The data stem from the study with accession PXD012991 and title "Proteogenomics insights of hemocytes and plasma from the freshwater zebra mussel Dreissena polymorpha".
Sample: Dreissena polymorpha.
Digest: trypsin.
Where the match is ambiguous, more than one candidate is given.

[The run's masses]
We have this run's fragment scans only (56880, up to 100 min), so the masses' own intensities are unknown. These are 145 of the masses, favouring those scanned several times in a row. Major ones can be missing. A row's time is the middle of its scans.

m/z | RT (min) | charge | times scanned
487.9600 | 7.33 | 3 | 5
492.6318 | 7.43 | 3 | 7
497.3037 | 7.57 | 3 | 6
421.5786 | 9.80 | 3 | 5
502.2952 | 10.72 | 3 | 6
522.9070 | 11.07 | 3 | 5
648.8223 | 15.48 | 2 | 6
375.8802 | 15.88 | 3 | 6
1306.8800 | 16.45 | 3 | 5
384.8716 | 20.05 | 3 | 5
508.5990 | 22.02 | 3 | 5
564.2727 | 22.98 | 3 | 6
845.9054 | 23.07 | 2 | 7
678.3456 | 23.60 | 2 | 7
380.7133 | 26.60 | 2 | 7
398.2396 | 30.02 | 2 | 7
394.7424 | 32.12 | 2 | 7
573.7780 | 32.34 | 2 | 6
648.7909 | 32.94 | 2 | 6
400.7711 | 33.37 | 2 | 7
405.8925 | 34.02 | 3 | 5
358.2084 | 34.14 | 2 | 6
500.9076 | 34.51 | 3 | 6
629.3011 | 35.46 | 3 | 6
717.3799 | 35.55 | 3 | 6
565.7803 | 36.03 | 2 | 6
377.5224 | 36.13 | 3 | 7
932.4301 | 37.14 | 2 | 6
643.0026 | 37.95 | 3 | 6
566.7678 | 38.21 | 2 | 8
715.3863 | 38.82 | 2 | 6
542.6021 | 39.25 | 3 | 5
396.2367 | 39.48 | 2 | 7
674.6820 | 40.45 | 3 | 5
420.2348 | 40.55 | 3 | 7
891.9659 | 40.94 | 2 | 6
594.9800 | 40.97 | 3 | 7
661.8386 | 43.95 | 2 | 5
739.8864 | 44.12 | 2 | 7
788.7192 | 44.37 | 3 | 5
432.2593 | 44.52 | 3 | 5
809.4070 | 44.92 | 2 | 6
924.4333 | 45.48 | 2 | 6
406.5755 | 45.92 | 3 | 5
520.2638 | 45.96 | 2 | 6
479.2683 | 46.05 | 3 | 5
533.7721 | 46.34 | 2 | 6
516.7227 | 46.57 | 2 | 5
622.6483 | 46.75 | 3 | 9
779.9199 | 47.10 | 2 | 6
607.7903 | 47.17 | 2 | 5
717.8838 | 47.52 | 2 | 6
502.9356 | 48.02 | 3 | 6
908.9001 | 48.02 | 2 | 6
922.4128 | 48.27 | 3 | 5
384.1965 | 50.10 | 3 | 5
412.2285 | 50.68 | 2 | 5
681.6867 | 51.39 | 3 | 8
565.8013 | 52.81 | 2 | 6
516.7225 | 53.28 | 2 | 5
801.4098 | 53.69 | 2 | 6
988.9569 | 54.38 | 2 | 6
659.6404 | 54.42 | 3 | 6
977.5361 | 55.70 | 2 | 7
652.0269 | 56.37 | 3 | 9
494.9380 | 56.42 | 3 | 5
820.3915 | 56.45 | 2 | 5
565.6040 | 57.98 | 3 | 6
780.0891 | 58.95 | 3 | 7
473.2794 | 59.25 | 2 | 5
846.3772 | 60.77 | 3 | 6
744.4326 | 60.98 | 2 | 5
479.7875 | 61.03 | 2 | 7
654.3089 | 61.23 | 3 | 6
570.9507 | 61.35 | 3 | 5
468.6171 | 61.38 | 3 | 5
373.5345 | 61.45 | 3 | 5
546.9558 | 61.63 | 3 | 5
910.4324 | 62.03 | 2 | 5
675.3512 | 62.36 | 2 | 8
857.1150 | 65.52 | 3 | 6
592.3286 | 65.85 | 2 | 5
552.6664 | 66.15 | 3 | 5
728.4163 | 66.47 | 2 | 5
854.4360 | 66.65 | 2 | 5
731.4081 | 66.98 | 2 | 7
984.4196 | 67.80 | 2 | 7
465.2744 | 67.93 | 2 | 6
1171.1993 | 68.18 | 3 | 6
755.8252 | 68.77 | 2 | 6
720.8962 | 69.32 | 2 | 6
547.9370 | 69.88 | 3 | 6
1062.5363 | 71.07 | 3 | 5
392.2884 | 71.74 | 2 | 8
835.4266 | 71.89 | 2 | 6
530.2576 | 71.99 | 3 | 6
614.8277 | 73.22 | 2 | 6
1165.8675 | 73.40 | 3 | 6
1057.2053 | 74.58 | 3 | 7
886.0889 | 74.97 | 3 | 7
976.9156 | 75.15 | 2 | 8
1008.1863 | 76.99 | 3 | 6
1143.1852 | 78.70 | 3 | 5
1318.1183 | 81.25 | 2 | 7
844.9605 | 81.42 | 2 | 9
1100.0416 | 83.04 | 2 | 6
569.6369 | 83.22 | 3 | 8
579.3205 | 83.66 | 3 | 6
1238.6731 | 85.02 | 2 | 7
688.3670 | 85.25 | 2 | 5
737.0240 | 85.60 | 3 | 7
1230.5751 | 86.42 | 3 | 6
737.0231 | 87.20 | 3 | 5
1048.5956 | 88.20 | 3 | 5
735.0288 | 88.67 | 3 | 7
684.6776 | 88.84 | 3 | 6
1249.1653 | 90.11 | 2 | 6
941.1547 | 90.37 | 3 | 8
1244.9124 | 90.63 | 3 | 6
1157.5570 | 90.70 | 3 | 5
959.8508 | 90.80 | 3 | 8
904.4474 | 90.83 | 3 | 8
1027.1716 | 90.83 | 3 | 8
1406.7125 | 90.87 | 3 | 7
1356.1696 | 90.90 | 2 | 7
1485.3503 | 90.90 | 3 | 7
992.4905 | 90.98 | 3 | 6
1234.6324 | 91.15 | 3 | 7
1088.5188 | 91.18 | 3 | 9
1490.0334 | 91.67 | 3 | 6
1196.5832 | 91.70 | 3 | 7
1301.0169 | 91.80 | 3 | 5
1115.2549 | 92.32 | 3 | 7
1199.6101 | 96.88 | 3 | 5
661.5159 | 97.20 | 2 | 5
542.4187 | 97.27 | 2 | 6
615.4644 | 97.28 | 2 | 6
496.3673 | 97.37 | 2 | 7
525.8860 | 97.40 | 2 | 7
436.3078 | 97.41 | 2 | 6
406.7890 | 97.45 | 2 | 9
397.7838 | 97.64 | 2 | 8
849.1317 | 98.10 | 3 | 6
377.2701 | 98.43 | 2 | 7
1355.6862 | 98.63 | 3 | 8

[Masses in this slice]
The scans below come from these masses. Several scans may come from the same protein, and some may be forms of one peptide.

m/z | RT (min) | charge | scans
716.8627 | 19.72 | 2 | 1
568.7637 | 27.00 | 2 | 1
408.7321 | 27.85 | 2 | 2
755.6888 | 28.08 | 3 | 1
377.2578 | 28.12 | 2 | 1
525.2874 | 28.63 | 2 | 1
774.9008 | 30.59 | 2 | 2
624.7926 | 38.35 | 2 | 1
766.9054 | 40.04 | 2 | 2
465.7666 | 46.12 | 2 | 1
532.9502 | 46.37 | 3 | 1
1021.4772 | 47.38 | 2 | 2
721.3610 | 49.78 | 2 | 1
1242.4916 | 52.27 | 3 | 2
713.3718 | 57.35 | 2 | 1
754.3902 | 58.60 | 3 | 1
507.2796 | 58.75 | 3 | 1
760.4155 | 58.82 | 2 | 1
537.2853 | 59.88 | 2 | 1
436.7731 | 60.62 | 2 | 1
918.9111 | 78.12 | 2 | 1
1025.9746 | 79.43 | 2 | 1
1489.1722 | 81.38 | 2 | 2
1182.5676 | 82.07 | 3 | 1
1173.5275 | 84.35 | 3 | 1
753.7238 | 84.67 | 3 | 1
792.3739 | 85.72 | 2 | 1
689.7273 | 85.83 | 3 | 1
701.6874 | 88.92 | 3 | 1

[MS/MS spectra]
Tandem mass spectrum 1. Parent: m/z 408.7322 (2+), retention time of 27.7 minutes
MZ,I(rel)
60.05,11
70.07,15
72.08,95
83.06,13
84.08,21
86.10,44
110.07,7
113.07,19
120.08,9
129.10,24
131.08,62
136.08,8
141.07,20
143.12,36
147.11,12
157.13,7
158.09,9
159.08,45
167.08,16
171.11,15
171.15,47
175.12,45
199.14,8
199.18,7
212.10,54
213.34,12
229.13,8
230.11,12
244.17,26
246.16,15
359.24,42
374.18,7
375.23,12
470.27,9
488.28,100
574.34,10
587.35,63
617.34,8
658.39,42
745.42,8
Best hit: ASAVELAR
Conf.: high, 99%
What each peak is: {"imm S": 60.05, "imm V": 72.08, "imm L/I": 86.10, "a2+": 131.08, "b2-H2O+": 141.07, "AV-CO internal": 143.12, "y1-NH3+": 158.09, "b2+": 159.08, "AV internal": 171.11, "y1+": 175.12, "b3-H2O+": 212.10, "b3+": 230.11, "y2+": 246.16, "y3+": 359.24, "y4-H2O+": 470.27, "y4+": 488.28, "y5+": 587.35, "y6+": 658.39, "y7+": 745.42}

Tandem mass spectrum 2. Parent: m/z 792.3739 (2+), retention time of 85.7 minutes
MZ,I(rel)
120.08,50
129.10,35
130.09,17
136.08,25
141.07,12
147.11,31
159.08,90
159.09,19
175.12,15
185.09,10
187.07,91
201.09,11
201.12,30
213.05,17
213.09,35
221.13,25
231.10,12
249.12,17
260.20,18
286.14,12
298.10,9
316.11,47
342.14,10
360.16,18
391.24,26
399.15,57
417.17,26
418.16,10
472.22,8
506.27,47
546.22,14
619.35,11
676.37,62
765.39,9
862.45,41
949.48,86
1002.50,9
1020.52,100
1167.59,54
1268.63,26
Best hit: unknown

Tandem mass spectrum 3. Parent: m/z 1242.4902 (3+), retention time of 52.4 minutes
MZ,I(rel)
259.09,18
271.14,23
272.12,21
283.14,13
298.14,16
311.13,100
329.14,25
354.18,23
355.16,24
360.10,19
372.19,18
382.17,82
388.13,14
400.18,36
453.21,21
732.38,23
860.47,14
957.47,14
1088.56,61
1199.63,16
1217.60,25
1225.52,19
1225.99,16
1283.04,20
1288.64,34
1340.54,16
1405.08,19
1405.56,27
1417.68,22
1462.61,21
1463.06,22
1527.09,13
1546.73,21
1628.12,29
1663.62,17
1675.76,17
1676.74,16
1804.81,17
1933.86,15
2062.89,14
Best hit: EAAGAASDEDEDDEEEEEEEEEAEGGNKKLDDEL
Conf.: medium, 75%
What each peak is: {"EE internal": 259.09, "AAGA internal": 271.14, "b3+": 272.12, "b4-H2O+": 311.13, "b4+": 329.14, "DED internal": 360.10, "a5+": 372.19, "b5-H2O+": 382.17, "EEE internal": 388.13, "b5+": 400.18, "b6-H2O+": 453.21, "y6+": 732.38, "y7+": 860.47, "y8-NH3+": 957.47, "y10+": 1088.56, "y11+": 1217.60, "y21++": 1225.52, "y22++": 1283.04, "y12+": 1288.64, "y23++": 1340.54, "y24++": 1405.08, "y13+": 1417.68, "y26++": 1527.09, "y14+": 1546.73, "y28++": 1628.12, "y29++": 1663.62, "y15+": 1675.76, "y16+": 1804.81, "y17+": 1933.86, "y18+": 2062.89}

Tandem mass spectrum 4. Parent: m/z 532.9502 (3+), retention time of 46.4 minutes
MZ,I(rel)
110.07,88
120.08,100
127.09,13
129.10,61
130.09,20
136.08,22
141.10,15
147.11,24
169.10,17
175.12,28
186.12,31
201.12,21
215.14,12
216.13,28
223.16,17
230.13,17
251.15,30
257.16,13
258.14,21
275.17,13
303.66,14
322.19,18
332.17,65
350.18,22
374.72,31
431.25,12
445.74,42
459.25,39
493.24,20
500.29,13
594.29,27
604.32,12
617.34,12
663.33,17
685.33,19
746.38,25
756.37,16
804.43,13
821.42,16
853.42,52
Best hit: HLAHFGINITSMQK
Conf.: high, 99%
What each peak is: {"imm H": 110.07, "imm F": 120.08, "y1-H2O+": 129.10, "y1-NH3+": 130.09, "y1+": 147.11, "IT internal": 215.14, "a2+": 223.16, "b4++": 230.13, "b2+": 251.15, "y2-H2O+": 257.16, "y2-NH3+": 258.14, "y2+": 275.17, "b5++": 303.66, "b3+": 322.19, "b6++": 332.17, "b8++": 445.74, "b4+": 459.25, "y4+": 493.24, "y5+": 594.29, "b6+": 663.33, "y7+": 821.42}

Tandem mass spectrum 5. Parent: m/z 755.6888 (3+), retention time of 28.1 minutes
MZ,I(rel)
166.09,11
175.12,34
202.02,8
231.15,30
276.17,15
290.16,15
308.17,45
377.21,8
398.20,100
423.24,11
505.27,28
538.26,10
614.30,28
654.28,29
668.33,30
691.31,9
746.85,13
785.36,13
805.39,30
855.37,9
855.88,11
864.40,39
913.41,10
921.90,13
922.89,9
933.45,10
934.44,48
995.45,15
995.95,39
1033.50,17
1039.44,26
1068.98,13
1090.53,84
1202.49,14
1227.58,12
Best hit: KFFDGTGGNNHGVEHYQTTR
Conf.: high, 99%
What each peak is: {"y1+": 175.12, "b2+": 276.17, "y3+": 377.21, "b3+": 423.24, "y4+": 505.27, "b4+": 538.26, "y10++": 614.30, "y5+": 668.33, "y14++": 785.36, "y6+": 805.39, "y16-H2O++": 855.37, "y16-NH3++": 855.88, "y16++": 864.40, "y17++": 921.90, "y7+": 934.44, "b18++": 995.45, "y8+": 1033.50, "y19++": 1068.98, "y9+": 1090.53, "y10+": 1227.58}

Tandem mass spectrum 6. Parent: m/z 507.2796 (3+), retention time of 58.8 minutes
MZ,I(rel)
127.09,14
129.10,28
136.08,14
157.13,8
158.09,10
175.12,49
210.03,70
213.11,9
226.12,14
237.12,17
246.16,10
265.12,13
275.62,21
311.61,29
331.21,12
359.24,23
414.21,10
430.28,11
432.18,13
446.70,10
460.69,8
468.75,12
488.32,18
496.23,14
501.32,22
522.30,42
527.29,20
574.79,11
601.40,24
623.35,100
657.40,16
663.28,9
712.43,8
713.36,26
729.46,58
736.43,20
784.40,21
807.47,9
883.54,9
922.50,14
Best hit: NKGNLADAITYIAR
Conf.: high, 99%
What each peak is: {"imm Y": 136.08, "y1-NH3+": 158.09, "y1+": 175.12, "b2-NH3+": 226.12, "TY-CO internal": 237.12, "y2+": 246.16, "TY internal": 265.12, "y3+": 359.24, "b4+": 414.21, "y4+": 522.30, "b5+": 527.29, "y5+": 623.35, "b7+": 713.36, "y6+": 736.43, "b8+": 784.40, "y7+": 807.47, "y8+": 922.50}

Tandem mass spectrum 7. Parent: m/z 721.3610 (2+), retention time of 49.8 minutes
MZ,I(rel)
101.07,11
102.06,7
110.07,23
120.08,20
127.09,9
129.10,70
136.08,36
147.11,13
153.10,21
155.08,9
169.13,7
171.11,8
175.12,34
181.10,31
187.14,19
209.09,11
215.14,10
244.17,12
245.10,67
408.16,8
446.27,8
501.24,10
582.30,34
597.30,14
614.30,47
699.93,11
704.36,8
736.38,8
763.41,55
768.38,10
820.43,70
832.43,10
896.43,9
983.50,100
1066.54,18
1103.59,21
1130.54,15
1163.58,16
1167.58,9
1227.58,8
Best hit: LTPM[+15.9949]YGPGYTGLR
Conf.: high, 99%
What each peak is: {"GP-CO internal": 127.09, "imm Y": 136.08, "GP internal": 155.08, "GL internal": 171.11, "y1+": 175.12, "a2+": 187.14, "b2+": 215.14, "PM[+15.9949] internal": 245.10, "PM[+15.9949]Y internal": 408.16, "y4+": 446.27, "y11-CH4SO++": 582.30, "y11++": 614.30, "y7+": 763.41, "y8+": 820.43, "y9+": 983.50, "y10-CH4SO+": 1066.54, "y10+": 1130.54, "y11-CH4SO+": 1163.58, "y11+": 1227.58}

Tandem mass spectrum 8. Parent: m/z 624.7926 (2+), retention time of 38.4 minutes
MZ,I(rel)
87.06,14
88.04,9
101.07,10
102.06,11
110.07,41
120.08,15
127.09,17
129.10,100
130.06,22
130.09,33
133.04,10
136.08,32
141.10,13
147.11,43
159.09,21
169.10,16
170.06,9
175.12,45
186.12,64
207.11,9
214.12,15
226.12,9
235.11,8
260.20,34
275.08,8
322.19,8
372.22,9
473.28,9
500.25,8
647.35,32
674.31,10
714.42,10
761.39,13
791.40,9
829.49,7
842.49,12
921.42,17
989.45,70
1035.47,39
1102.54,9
Best hit: NVNC[+57.0215]NPEVFR
Conf.: high, 99%
What each peak is: {"a1+": 87.06, "imm E": 102.06, "imm F": 120.08, "imm C(cam)": 133.04, "y1+": 175.12, "a2+": 186.12, "b2+": 214.12, "y2+": 322.19, "y5+": 647.35, "y6+": 761.39, "y7+": 921.42, "y8+": 1035.47}

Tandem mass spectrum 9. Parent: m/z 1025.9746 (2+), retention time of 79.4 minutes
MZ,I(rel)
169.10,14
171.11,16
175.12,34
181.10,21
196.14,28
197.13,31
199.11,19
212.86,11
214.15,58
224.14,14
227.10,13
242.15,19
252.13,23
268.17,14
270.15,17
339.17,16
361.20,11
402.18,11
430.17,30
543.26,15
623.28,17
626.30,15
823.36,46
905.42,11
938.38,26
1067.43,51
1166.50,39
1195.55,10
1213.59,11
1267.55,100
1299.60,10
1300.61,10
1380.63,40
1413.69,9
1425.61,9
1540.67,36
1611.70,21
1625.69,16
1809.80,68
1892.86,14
Best hit: QIPTAC[+57.0215]ITVEDAEMMWR
Conf.: high, 99%
What each peak is: {"PT-CO internal": 171.11, "y1+": 175.12, "PT-H2O internal": 181.10, "PT internal": 199.11, "a2+": 214.15, "b2-H2O+": 224.14, "b2+": 242.15, "PTA-H2O internal": 252.13, "PTA internal": 270.15, "y2+": 361.20, "PTAC[+57.0215] internal": 430.17, "PTAC[+57.0215]I internal": 543.26, "y4+": 623.28, "y6+": 823.36, "y15++": 905.42, "y7+": 938.38, "y8+": 1067.43, "y9+": 1166.50, "y10+": 1267.55, "y11+": 1380.63, "y12+": 1540.67, "y13+": 1611.70, "y15+": 1809.80}

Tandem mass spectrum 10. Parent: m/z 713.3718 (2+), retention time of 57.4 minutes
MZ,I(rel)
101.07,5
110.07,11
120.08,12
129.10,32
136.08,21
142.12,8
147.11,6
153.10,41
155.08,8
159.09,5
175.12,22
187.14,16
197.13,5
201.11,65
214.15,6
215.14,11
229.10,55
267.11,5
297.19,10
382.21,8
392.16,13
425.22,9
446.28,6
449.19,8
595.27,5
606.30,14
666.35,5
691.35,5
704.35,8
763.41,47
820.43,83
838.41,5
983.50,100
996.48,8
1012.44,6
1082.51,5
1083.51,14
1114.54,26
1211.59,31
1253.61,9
Relative to scan 7, this peptide measures about 15.98 Da lighter. Recurring here: scan 7's b2+, y1+, y7+, y8+ and y9+. Shifted by that mass: that scan's y10+ to 1114.54, y11+ to 1211.59.
Best hit: LTPMYGPGYTGLR
Conf.: fairly high, 90%
What each peak is: {"imm Y": 136.08, "GP internal": 155.08, "y1+": 175.12, "a2+": 187.14, "b2-H2O+": 197.13, "PM-CO internal": 201.11, "b2+": 215.14, "PM internal": 229.10, "y7++": 382.21, "PMY internal": 392.16, "b4-H2O+": 425.22, "PMYG internal": 449.19, "b5+": 606.30, "y6+": 666.35, "y7+": 763.41, "y8+": 820.43, "y9+": 983.50, "y10+": 1114.54, "y11+": 1211.59}

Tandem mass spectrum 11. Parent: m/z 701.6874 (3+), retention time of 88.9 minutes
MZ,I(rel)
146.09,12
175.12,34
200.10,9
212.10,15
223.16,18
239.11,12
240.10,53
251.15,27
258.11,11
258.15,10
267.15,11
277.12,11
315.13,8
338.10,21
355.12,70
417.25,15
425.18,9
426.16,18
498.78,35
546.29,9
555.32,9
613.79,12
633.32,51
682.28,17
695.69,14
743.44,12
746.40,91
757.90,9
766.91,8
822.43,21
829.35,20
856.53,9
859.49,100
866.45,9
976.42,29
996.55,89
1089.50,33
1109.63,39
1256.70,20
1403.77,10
Best hit: QQDAQEFFLHLLSELER
Conf.: high, 99%
What each peak is: {"y1+": 175.12, "AQ internal": 200.10, "LH-CO internal": 223.16, "b2-H2O+": 239.11, "b2-NH3+": 240.10, "LH internal": 251.15, "QE internal": 258.11, "EF internal": 277.12, "QDA internal": 315.13, "b3-NH3+": 355.12, "y3+": 417.25, "b4-H2O+": 425.18, "b4-NH3+": 426.16, "y8++": 498.78, "y4+": 546.29, "y9++": 555.32, "b10-H2O++": 613.79, "y5+": 633.32, "b6-H2O+": 682.28, "precursor-H2O+++": 695.69, "y6+": 746.40, "y12-H2O++": 757.90, "y12++": 766.91, "y13-NH3++": 822.43, "b7-H2O+": 829.35, "y7+": 859.49, "y14++": 866.45, "b8-H2O+": 976.42, "y8+": 996.55, "b9-H2O+": 1089.50, "y9+": 1109.63, "y10+": 1256.70, "y11+": 1403.77}

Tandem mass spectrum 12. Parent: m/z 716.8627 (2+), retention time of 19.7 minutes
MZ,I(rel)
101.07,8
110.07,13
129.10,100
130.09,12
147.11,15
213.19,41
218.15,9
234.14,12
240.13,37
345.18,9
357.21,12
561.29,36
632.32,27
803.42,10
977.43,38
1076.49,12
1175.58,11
Best hit: KEVVTEDAPTESK
Conf.: high, 99%
What each peak is: {"y1-H2O+": 129.10, "y1-NH3+": 130.09, "y1+": 147.11, "y2+": 234.14, "b2-H2O+": 240.13, "y3-H2O+": 345.18, "b3+": 357.21, "y5+": 561.29, "y6+": 632.32, "y9+": 977.43, "y11+": 1175.58}

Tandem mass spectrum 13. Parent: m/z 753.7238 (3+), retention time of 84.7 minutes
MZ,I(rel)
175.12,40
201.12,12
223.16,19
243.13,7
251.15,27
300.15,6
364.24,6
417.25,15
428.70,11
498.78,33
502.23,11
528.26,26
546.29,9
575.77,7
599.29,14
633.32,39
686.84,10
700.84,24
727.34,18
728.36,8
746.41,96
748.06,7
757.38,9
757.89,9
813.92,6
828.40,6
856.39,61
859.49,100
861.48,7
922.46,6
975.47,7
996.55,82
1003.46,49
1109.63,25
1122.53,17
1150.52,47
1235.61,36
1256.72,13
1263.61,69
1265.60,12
Against scan 11, the neutral mass is about 156.11 Da heavier. The peaks in common include that scan's y3+, y4+, y5+, y6+, y7+, y8+, y8++ and y9+.
Best hit: RQQDAQEFFLHLLSELER
Conf.: high, 99%
What each peak is: {"y1+": 175.12, "LS internal": 201.12, "LH-CO internal": 223.16, "EL internal": 243.13, "LH internal": 251.15, "b5++": 300.15, "LHL internal": 364.24, "y3+": 417.25, "b7++": 428.70, "y8++": 498.78, "b8++": 502.23, "b4+": 528.26, "y4+": 546.29, "b9++": 575.77, "b5+": 599.29, "y5+": 633.32, "b11++": 700.84, "b6+": 727.34, "y6+": 746.41, "b12++": 757.38, "b13++": 813.92, "a7+": 828.40, "b7+": 856.39, "y7+": 859.49, "a8+": 975.47, "y8+": 996.55, "b8+": 1003.46, "y9+": 1109.63, "a9+": 1122.53, "b9+": 1150.52, "a10+": 1235.61, "b10+": 1263.61}

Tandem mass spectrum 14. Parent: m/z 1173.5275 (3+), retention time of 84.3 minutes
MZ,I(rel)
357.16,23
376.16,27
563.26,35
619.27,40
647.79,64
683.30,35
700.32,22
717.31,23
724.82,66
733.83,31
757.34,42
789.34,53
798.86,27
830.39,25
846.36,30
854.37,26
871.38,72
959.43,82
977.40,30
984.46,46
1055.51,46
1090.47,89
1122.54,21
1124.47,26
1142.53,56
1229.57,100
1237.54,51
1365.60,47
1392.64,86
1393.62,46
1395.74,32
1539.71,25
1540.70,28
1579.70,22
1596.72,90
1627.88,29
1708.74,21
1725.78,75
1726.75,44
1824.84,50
Best hit: IPMQSC[+57.0215]LEMFGATEVVEGFYSSAINGHC[+57.0215]AANK
Conf.: high, 98%
What each peak is: {"PMQ internal": 357.16, "y5+": 563.26, "y6-NH3+": 683.30, "y6+": 700.32, "b6+": 717.31, "y7+": 757.34, "y15++": 798.86, "b7+": 830.39, "y8-NH3+": 854.37, "y8+": 871.38, "b8+": 959.43, "y9+": 984.46, "y10+": 1055.51, "b9+": 1090.47, "y11+": 1142.53, "y12+": 1229.57, "b10+": 1237.54, "b12+": 1365.60, "y13+": 1392.64, "y14+": 1539.71, "y14+ isotope": 1540.70, "y15-NH3+": 1579.70, "y15+": 1596.72, "y16-NH3+": 1708.74, "y16+": 1725.78, "y17+": 1824.84}

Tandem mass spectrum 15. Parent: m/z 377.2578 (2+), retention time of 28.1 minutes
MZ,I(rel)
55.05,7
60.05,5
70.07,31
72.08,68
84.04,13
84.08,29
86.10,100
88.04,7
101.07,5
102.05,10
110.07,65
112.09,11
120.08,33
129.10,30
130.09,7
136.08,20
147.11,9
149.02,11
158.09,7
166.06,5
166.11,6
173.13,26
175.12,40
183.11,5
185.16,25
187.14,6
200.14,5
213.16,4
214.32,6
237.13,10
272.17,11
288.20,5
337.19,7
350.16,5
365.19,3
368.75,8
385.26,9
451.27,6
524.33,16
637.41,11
Best hit: not identified

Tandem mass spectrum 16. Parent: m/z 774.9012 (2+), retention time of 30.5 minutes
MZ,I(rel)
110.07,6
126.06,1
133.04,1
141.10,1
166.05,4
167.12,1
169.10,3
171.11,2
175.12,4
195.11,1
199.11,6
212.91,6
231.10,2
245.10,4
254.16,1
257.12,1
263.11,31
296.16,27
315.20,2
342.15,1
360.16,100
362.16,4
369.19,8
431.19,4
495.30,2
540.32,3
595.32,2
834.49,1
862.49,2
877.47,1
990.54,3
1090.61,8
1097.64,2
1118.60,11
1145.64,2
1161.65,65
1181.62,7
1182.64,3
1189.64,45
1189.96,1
Best hit: GLAPRPAAQQQAPPM[+15.9949]
Conf.: high, 99%
What each peak is: {"AP-CO internal": 141.10, "y1+": 166.05, "PP-CO internal": 167.12, "AP internal": 169.10, "b2+": 171.11, "PP internal": 195.11, "y2-CH4SO+": 199.11, "y2-H2O+": 245.10, "PR internal": 254.16, "QQ internal": 257.12, "y2+": 263.11, "y3-CH4SO+": 296.16, "y3-H2O+": 342.15, "y3+": 360.16, "y4+": 431.19, "b5+": 495.30, "b12++": 595.32, "a9+": 834.49, "b9+": 862.49, "b10+": 990.54, "a11+": 1090.61, "b11+": 1118.60, "a12+": 1161.65, "b12+": 1189.64}

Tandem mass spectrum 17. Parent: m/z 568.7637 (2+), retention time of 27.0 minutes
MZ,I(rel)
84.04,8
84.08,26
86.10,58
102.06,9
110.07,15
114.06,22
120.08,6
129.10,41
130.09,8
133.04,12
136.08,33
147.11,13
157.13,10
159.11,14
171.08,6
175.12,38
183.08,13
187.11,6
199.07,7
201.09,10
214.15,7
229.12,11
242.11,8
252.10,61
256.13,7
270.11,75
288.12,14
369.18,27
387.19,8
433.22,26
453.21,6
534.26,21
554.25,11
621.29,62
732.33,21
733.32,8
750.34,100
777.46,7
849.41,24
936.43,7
Best hit: no confident match

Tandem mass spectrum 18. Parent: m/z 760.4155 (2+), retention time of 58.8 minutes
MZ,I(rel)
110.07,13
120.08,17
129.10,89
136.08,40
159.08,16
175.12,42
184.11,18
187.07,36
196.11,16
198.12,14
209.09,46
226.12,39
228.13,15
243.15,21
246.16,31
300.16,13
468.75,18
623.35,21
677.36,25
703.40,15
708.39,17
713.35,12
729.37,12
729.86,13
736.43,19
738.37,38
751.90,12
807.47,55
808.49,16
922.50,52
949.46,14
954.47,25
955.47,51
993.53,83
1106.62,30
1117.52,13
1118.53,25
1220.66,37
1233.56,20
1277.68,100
Same neutral mass as scan 6, at another charge and at about the same time. Recurring here: that scan's y1+, y2+, y5+, y6+, y7+ and y8+.
Best hit: NKGNLADAITYIAR
Conf.: high, 99%
What each peak is: {"imm Y": 136.08, "AD-CO internal": 159.08, "y1+": 175.12, "AD internal": 187.07, "b2-NH3+": 226.12, "NL internal": 228.13, "b2+": 243.15, "y2+": 246.16, "b3+": 300.16, "y5+": 623.35, "y13++": 703.40, "y6+": 736.43, "precursor-NH3++": 751.90, "y7+": 807.47, "y8+": 922.50, "y9+": 993.53, "y10+": 1106.62, "y11+": 1220.66, "y12+": 1277.68}

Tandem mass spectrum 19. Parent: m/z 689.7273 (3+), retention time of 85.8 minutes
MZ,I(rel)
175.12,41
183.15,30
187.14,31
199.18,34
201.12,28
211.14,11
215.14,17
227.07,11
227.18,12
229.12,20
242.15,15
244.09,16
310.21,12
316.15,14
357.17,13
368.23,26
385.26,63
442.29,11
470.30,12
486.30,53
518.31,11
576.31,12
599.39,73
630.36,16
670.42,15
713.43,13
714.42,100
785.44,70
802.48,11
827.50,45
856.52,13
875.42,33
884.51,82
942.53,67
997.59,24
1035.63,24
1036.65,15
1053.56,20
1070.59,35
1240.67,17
Best hit: KLDISLDVLQDLDLTPLR
Conf.: high, 99%
What each peak is: {"y1+": 175.12, "PL-CO internal": 183.15, "LT-CO internal": 187.14, "IS internal": 201.12, "PL internal": 211.14, "LT internal": 215.14, "LD internal": 229.12, "LQ internal": 242.15, "QD internal": 244.09, "DIS internal": 316.15, "y3-NH3+": 368.23, "y3+": 385.26, "b4+": 470.30, "y4+": 486.30, "y5+": 599.39, "b6+": 670.42, "y6+": 714.42, "b7+": 785.44, "y7+": 827.50, "b8+": 884.51, "y8+": 942.53, "b9+": 997.59, "y9-NH3+": 1053.56, "y9+": 1070.59, "b11+": 1240.67}

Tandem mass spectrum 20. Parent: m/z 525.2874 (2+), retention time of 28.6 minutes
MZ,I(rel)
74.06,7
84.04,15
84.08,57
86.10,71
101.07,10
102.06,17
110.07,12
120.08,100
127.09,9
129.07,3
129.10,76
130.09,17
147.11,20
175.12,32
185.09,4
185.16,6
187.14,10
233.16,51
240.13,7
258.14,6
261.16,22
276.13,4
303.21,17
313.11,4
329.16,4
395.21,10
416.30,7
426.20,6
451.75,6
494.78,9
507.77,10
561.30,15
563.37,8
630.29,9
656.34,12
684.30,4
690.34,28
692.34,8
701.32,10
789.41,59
Best hit: FLVEEEKR
Conf.: high, 99%
What each peak is: {"imm E-H2O": 84.04, "imm K-NH3": 84.08, "imm L/I": 86.10, "imm E": 102.06, "imm F": 120.08, "y1+": 175.12, "a2+": 233.16, "EK-H2O internal": 240.13, "EK internal": 258.14, "b2+": 261.16, "y2+": 303.21, "y6++": 395.21, "y7++": 451.75, "y4+": 561.30, "y5+": 690.34, "y6+": 789.41}

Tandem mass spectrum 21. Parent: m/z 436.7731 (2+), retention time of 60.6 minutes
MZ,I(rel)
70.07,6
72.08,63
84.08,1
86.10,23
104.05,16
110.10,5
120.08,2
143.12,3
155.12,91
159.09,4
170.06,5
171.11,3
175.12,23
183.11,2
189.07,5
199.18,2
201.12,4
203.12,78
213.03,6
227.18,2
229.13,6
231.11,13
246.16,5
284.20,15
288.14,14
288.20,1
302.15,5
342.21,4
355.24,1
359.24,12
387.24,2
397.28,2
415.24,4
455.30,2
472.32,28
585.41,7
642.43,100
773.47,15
Best hit: VMGLLIAR
Conf.: high, 99%
What each peak is: {"imm V": 72.08, "imm L/I": 86.10, "imm M": 104.05, "GL-CO internal": 143.12, "GL internal": 171.11, "y1+": 175.12, "MG internal": 189.07, "LL-CO internal": 199.18, "a2+": 203.12, "LL internal": 227.18, "y2-NH3+": 229.13, "b2+": 231.11, "y2+": 246.16, "GLL internal": 284.20, "b3+": 288.14, "MGL internal": 302.15, "y3-NH3+": 342.21, "y3+": 359.24, "y7++": 387.24, "GLLI internal": 397.28, "MGLL internal": 415.24, "y4-NH3+": 455.30, "y4+": 472.32, "y5+": 585.41, "y6+": 642.43, "y7+": 773.47}

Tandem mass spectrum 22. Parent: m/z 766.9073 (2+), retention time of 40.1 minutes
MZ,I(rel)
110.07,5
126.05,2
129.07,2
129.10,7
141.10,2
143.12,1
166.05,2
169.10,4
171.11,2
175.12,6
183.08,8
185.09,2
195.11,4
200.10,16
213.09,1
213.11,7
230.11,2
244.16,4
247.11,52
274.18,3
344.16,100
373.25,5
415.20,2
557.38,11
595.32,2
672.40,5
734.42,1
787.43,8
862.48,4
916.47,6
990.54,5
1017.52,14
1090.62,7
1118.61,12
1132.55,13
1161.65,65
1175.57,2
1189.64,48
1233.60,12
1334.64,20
Relative to scan 16, this peptide measures about 15.99 Da lighter. The peaks in common include scan 16's b2+, b9+, b10+, b11+, b12+ and b12++. Shifted by that mass: that scan's y2+ to 247.11, y3+ to 344.16.
Best hit: GLAPRPAAQQQAPPM
Conf.: high, 99%
What each peak is: {"AP-CO internal": 141.10, "a2+": 143.12, "AP internal": 169.10, "b2+": 171.11, "PP internal": 195.11, "AQ internal": 200.10, "y2+": 247.11, "y3+": 344.16, "y4+": 415.20, "b12++": 595.32, "b8+": 734.42, "b9+": 862.48, "b10+": 990.54, "b11+": 1118.61, "a12+": 1161.65, "b12+": 1189.64}

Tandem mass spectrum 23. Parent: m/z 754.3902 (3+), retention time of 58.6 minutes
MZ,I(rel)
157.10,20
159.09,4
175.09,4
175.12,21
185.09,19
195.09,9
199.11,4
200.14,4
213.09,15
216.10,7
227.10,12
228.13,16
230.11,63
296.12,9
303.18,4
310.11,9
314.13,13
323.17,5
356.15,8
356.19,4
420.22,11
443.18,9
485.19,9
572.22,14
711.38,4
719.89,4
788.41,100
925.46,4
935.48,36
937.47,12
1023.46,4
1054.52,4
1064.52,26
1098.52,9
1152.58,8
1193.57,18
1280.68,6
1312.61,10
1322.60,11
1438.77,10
Best hit: AKEFGLIDHVVGTAPPPQSSPN
Conf.: low, 55%
What each peak is: {"b2+": 200.14, "y2-NH3+": 213.09, "y2+": 230.11, "b14-NH3++": 711.38, "b14++": 719.89, "b14+": 1438.77}
Probable second peptide in the scan: SPEEEFPSGMLQR/2 at m/z 753.85, with y1+ 175.12, b2+ 185.09, y2+ 303.18, b3+ 314.13, b4+ 443.18, b5+ 572.22, y7+ 788.41, y8+ 935.48, y9+ 1064.52, y11+ 1322.60

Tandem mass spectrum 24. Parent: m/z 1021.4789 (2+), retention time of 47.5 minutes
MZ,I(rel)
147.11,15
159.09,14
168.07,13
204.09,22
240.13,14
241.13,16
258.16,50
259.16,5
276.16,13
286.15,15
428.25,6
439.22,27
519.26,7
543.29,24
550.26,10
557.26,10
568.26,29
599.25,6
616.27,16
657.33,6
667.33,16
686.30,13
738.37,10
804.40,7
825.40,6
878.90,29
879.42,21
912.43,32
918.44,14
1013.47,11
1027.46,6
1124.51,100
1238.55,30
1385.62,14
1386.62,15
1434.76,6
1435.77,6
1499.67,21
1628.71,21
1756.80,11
Best hit: no peptide assigned

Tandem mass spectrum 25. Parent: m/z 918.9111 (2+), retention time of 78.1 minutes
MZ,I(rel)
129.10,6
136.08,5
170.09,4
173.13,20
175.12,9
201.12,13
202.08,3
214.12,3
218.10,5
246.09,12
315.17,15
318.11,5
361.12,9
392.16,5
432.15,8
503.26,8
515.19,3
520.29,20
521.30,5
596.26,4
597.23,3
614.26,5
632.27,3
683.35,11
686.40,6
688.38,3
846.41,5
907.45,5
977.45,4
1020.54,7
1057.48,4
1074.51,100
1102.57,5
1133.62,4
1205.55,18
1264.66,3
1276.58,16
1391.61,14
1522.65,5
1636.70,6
Best hit: TVNMDAMPMYYPFTR
Conf.: high, 99%
What each peak is: {"imm Y": 136.08, "a2+": 173.13, "y1+": 175.12, "b2+": 201.12, "VN internal": 214.12, "NM-CO internal": 218.10, "NM internal": 246.09, "b3+": 315.17, "MDA internal": 318.11, "NMD internal": 361.12, "PMY internal": 392.16, "NMDA internal": 432.15, "y4-NH3+": 503.26, "y4+": 520.29, "b6-H2O+": 614.26, "b6+": 632.27, "y5+": 683.35, "y6+": 846.41, "y7+": 977.45, "y8-NH3+": 1057.48, "y8+": 1074.51, "y9+": 1205.55, "y10+": 1276.58, "y11+": 1391.61, "y12+": 1522.65, "y13+": 1636.70}

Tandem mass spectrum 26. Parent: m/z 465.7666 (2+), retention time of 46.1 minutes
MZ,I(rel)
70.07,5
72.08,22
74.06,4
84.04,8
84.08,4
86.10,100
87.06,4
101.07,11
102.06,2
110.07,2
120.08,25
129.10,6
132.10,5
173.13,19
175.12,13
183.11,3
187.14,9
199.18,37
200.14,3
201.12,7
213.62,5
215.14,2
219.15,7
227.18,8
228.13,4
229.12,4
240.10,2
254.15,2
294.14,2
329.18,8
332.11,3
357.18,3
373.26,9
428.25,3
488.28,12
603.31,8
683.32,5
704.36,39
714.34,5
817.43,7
Best hit: LLTDDVVR
Conf.: high, 99%
What each peak is: {"imm V": 72.08, "imm T": 74.06, "imm L/I": 86.10, "y1+": 175.12, "LT-CO internal": 187.14, "a2+": 199.18, "LT internal": 215.14, "b2+": 227.18, "TDD internal": 332.11, "y3+": 373.26, "y4+": 488.28, "y5+": 603.31, "y6+": 704.36, "y7+": 817.43}

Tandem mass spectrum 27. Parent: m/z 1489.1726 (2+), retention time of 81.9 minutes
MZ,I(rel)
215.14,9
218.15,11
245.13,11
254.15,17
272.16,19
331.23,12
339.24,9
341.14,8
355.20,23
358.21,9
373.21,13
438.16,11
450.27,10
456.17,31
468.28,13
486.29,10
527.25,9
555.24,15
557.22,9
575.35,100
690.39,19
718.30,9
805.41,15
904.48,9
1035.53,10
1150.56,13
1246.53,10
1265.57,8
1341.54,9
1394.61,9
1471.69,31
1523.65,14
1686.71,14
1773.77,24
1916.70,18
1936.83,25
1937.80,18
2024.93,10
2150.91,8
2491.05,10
Best hit: LGTITPDGADVYSYEEDDMVDDPFLAK at M+1
Conf.: high, 98%
What each peak is: {"TI internal": 215.14, "y2+": 218.15, "PF internal": 245.13, "b3-H2O+": 254.15, "b3+": 272.16, "y3+": 331.23, "PDGA internal": 341.14, "PFL internal": 358.21, "GTIT internal": 373.21, "PDGAD internal": 456.17, "b5-H2O+": 468.28, "b5+": 486.29, "PDGADV internal": 555.24, "y5+": 575.35, "y6+": 690.39, "y7+": 805.41, "y8+": 904.48, "y9+": 1035.53, "y10+": 1150.56, "y11+": 1265.57, "y12+": 1394.61, "y13+": 1523.65, "y14+": 1686.71, "y15+": 1773.77, "y16+": 1936.83, "y18+": 2150.91, "y22+": 2491.05}

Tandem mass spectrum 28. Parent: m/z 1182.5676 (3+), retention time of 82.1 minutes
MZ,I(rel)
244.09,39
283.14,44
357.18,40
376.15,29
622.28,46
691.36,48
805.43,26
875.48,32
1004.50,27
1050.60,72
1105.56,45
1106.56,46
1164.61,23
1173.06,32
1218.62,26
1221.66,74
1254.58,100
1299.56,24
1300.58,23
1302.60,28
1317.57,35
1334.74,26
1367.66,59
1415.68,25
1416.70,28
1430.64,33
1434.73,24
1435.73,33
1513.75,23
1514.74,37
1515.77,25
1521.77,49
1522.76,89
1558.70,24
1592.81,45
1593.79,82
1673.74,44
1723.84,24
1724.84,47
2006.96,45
Best hit: LADEFEDHSTTALQDPDYYLGNPVNAYLFVK
Conf.: low, 60%
What each peak is: {"LQD internal": 357.18, "PDY internal": 376.15, "y9+": 1050.60, "y19-NH3++": 1106.56, "y11+": 1221.66, "b12-H2O+": 1299.56, "b12+": 1317.57, "y12+": 1334.74, "b13+": 1430.64, "b14+": 1558.70, "b15+": 1673.74}

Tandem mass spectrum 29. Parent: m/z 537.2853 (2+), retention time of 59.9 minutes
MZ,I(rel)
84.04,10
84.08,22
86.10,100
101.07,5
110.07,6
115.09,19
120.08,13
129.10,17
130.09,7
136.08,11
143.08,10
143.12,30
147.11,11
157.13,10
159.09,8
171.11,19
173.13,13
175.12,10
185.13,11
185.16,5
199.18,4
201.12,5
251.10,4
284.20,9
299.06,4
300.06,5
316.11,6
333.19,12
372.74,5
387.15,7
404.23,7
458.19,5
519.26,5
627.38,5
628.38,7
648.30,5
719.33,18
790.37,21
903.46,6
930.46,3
Best hit: GLLAAEDAWK
Conf.: high, 99%
What each peak is: {"imm E-H2O": 84.04, "imm K-NH3": 84.08, "imm L/I": 86.10, "AA-CO internal": 115.09, "y1-H2O+": 129.10, "y1-NH3+": 130.09, "AA internal": 143.08, "a2+": 143.12, "y1+": 147.11, "LA-CO internal": 157.13, "imm W": 159.09, "b2+": 171.11, "LA internal": 185.13, "b3+": 284.20, "AED internal": 316.11, "y2+": 333.19, "AAED internal": 387.15, "y3+": 404.23, "y4+": 519.26, "y5+": 648.30, "y6+": 719.33, "y7+": 790.37, "y8+": 903.46}

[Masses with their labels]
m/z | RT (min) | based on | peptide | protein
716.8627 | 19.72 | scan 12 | KEVVTEDAPTESK | ubiquitinyl hydrolase 1 (A0A9D4GZ72)
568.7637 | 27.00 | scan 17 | unassigned | -
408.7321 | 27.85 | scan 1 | ASAVELAR | VWFA domain-containing protein (A0A9D4E0M5)
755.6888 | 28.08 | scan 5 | KFFDGTGGNNHGVEHYQTTR | ubiquitinyl hydrolase 1 (A0A9D4GZ72)
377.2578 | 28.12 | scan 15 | unassigned | -
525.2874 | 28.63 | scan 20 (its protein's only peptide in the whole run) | FLVEEEKR | Serine-threonine/tyrosine-protein kinase catalytic domain-containing protein (A0A9D3Y9Y6) (rests on one peptide)
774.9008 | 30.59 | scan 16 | GLAPRPAAQQQAPPM[+15.9949] | VWFA domain-containing protein (A0A9D4E0M5)
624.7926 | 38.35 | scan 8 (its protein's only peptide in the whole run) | NVNC[+57.0215]NPEVFR | Uncharacterized protein (A0A9D4M0Y7) (rests on one peptide)
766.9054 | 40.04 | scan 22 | GLAPRPAAQQQAPPM | VWFA domain-containing protein (A0A9D4E0M5)
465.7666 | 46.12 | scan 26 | LLTDDVVR | Uncharacterized protein (A0A9D4I114)
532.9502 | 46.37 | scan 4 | HLAHFGINITSMQK | ubiquitinyl hydrolase 1 (A0A9D4GZ72)
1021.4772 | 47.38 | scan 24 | unassigned | -
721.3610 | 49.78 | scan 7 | LTPM[+15.9949]YGPGYTGLR | ubiquitinyl hydrolase 1 (A0A9D4GZ72)
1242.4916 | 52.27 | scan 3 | EAAGAASDEDEDDEEEEEEEEEAEGGNKKLDDEL (uncertain) | -
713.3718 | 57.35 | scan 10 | LTPMYGPGYTGLR | ubiquitinyl hydrolase 1 (A0A9D4GZ72)
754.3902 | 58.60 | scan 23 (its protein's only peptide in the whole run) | AKEFGLIDHVVGTAPPPQSSPN (uncertain) | ATP-dependent Clp protease proteolytic subunit (A0A9D4HBJ1), if the peptide is right (rests on one peptide)
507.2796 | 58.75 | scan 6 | NKGNLADAITYIAR | Uncharacterized protein (A0A9D4I114)
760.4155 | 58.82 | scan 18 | NKGNLADAITYIAR | Uncharacterized protein (A0A9D4I114)
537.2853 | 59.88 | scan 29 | GLLAAEDAWK | ubiquitinyl hydrolase 1 (A0A9D4GZ72)
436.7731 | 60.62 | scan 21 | VMGLLIAR | Uncharacterized protein (A0A9D4N4K7)
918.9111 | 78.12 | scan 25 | TVNMDAMPMYYPFTR | Uncharacterized protein (A0A9D4I114)
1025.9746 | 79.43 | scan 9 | QIPTAC[+57.0215]ITVEDAEMMWR | Carboxypeptidase Q (A0A9D4R4J0)
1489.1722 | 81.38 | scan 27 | LGTITPDGADVYSYEEDDMVDDPFLAK at M+1 | ubiquitinyl hydrolase 1 (A0A9D4GZ72)
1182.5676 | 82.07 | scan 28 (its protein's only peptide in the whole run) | LADEFEDHSTTALQDPDYYLGNPVNAYLFVK (uncertain) | Prolyl 4-hydroxylase N-terminal domain-containing protein (A0A9D4LPD9), if the peptide is right (rests on one peptide)
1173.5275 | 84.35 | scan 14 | IPMQSC[+57.0215]LEMFGATEVVEGFYSSAINGHC[+57.0215]AANK | ubiquitinyl hydrolase 1 (A0A9D4GZ72)
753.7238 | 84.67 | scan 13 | RQQDAQEFFLHLLSELER | ubiquitinyl hydrolase 1 (A0A9D4GZ72)
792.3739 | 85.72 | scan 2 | unassigned | -
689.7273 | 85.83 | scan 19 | KLDISLDVLQDLDLTPLR | ubiquitinyl hydrolase 1 (A0A9D4GZ72)
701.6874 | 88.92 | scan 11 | QQDAQEFFLHLLSELER | ubiquitinyl hydrolase 1 (A0A9D4GZ72)

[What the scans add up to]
- Scans 1, 16 and 22: 2 peptides of VWFA domain-containing protein (DPMN_171106, A0A9D4E0M5). These scans cover residues 213-220 and 238-252 of its 252 residues.
- Scans 4, 5, 7, 10, 11, 12, 13, 14, 19, 27 and 29: 10 peptides of ubiquitinyl hydrolase 1 (DPMN_125927, A0A9D4GZ72). These scans cover residues 193-205, 258-267, 331-350, 357-397, 426-438, 535-552, 632-663 and 691-708 of its 780 residues.
- Scans 6, 18, 25 and 26: 3 peptides of Uncharacterized protein (DPMN_045065, A0A9D4I114). These scans cover residues 170-206 of its 223 residues.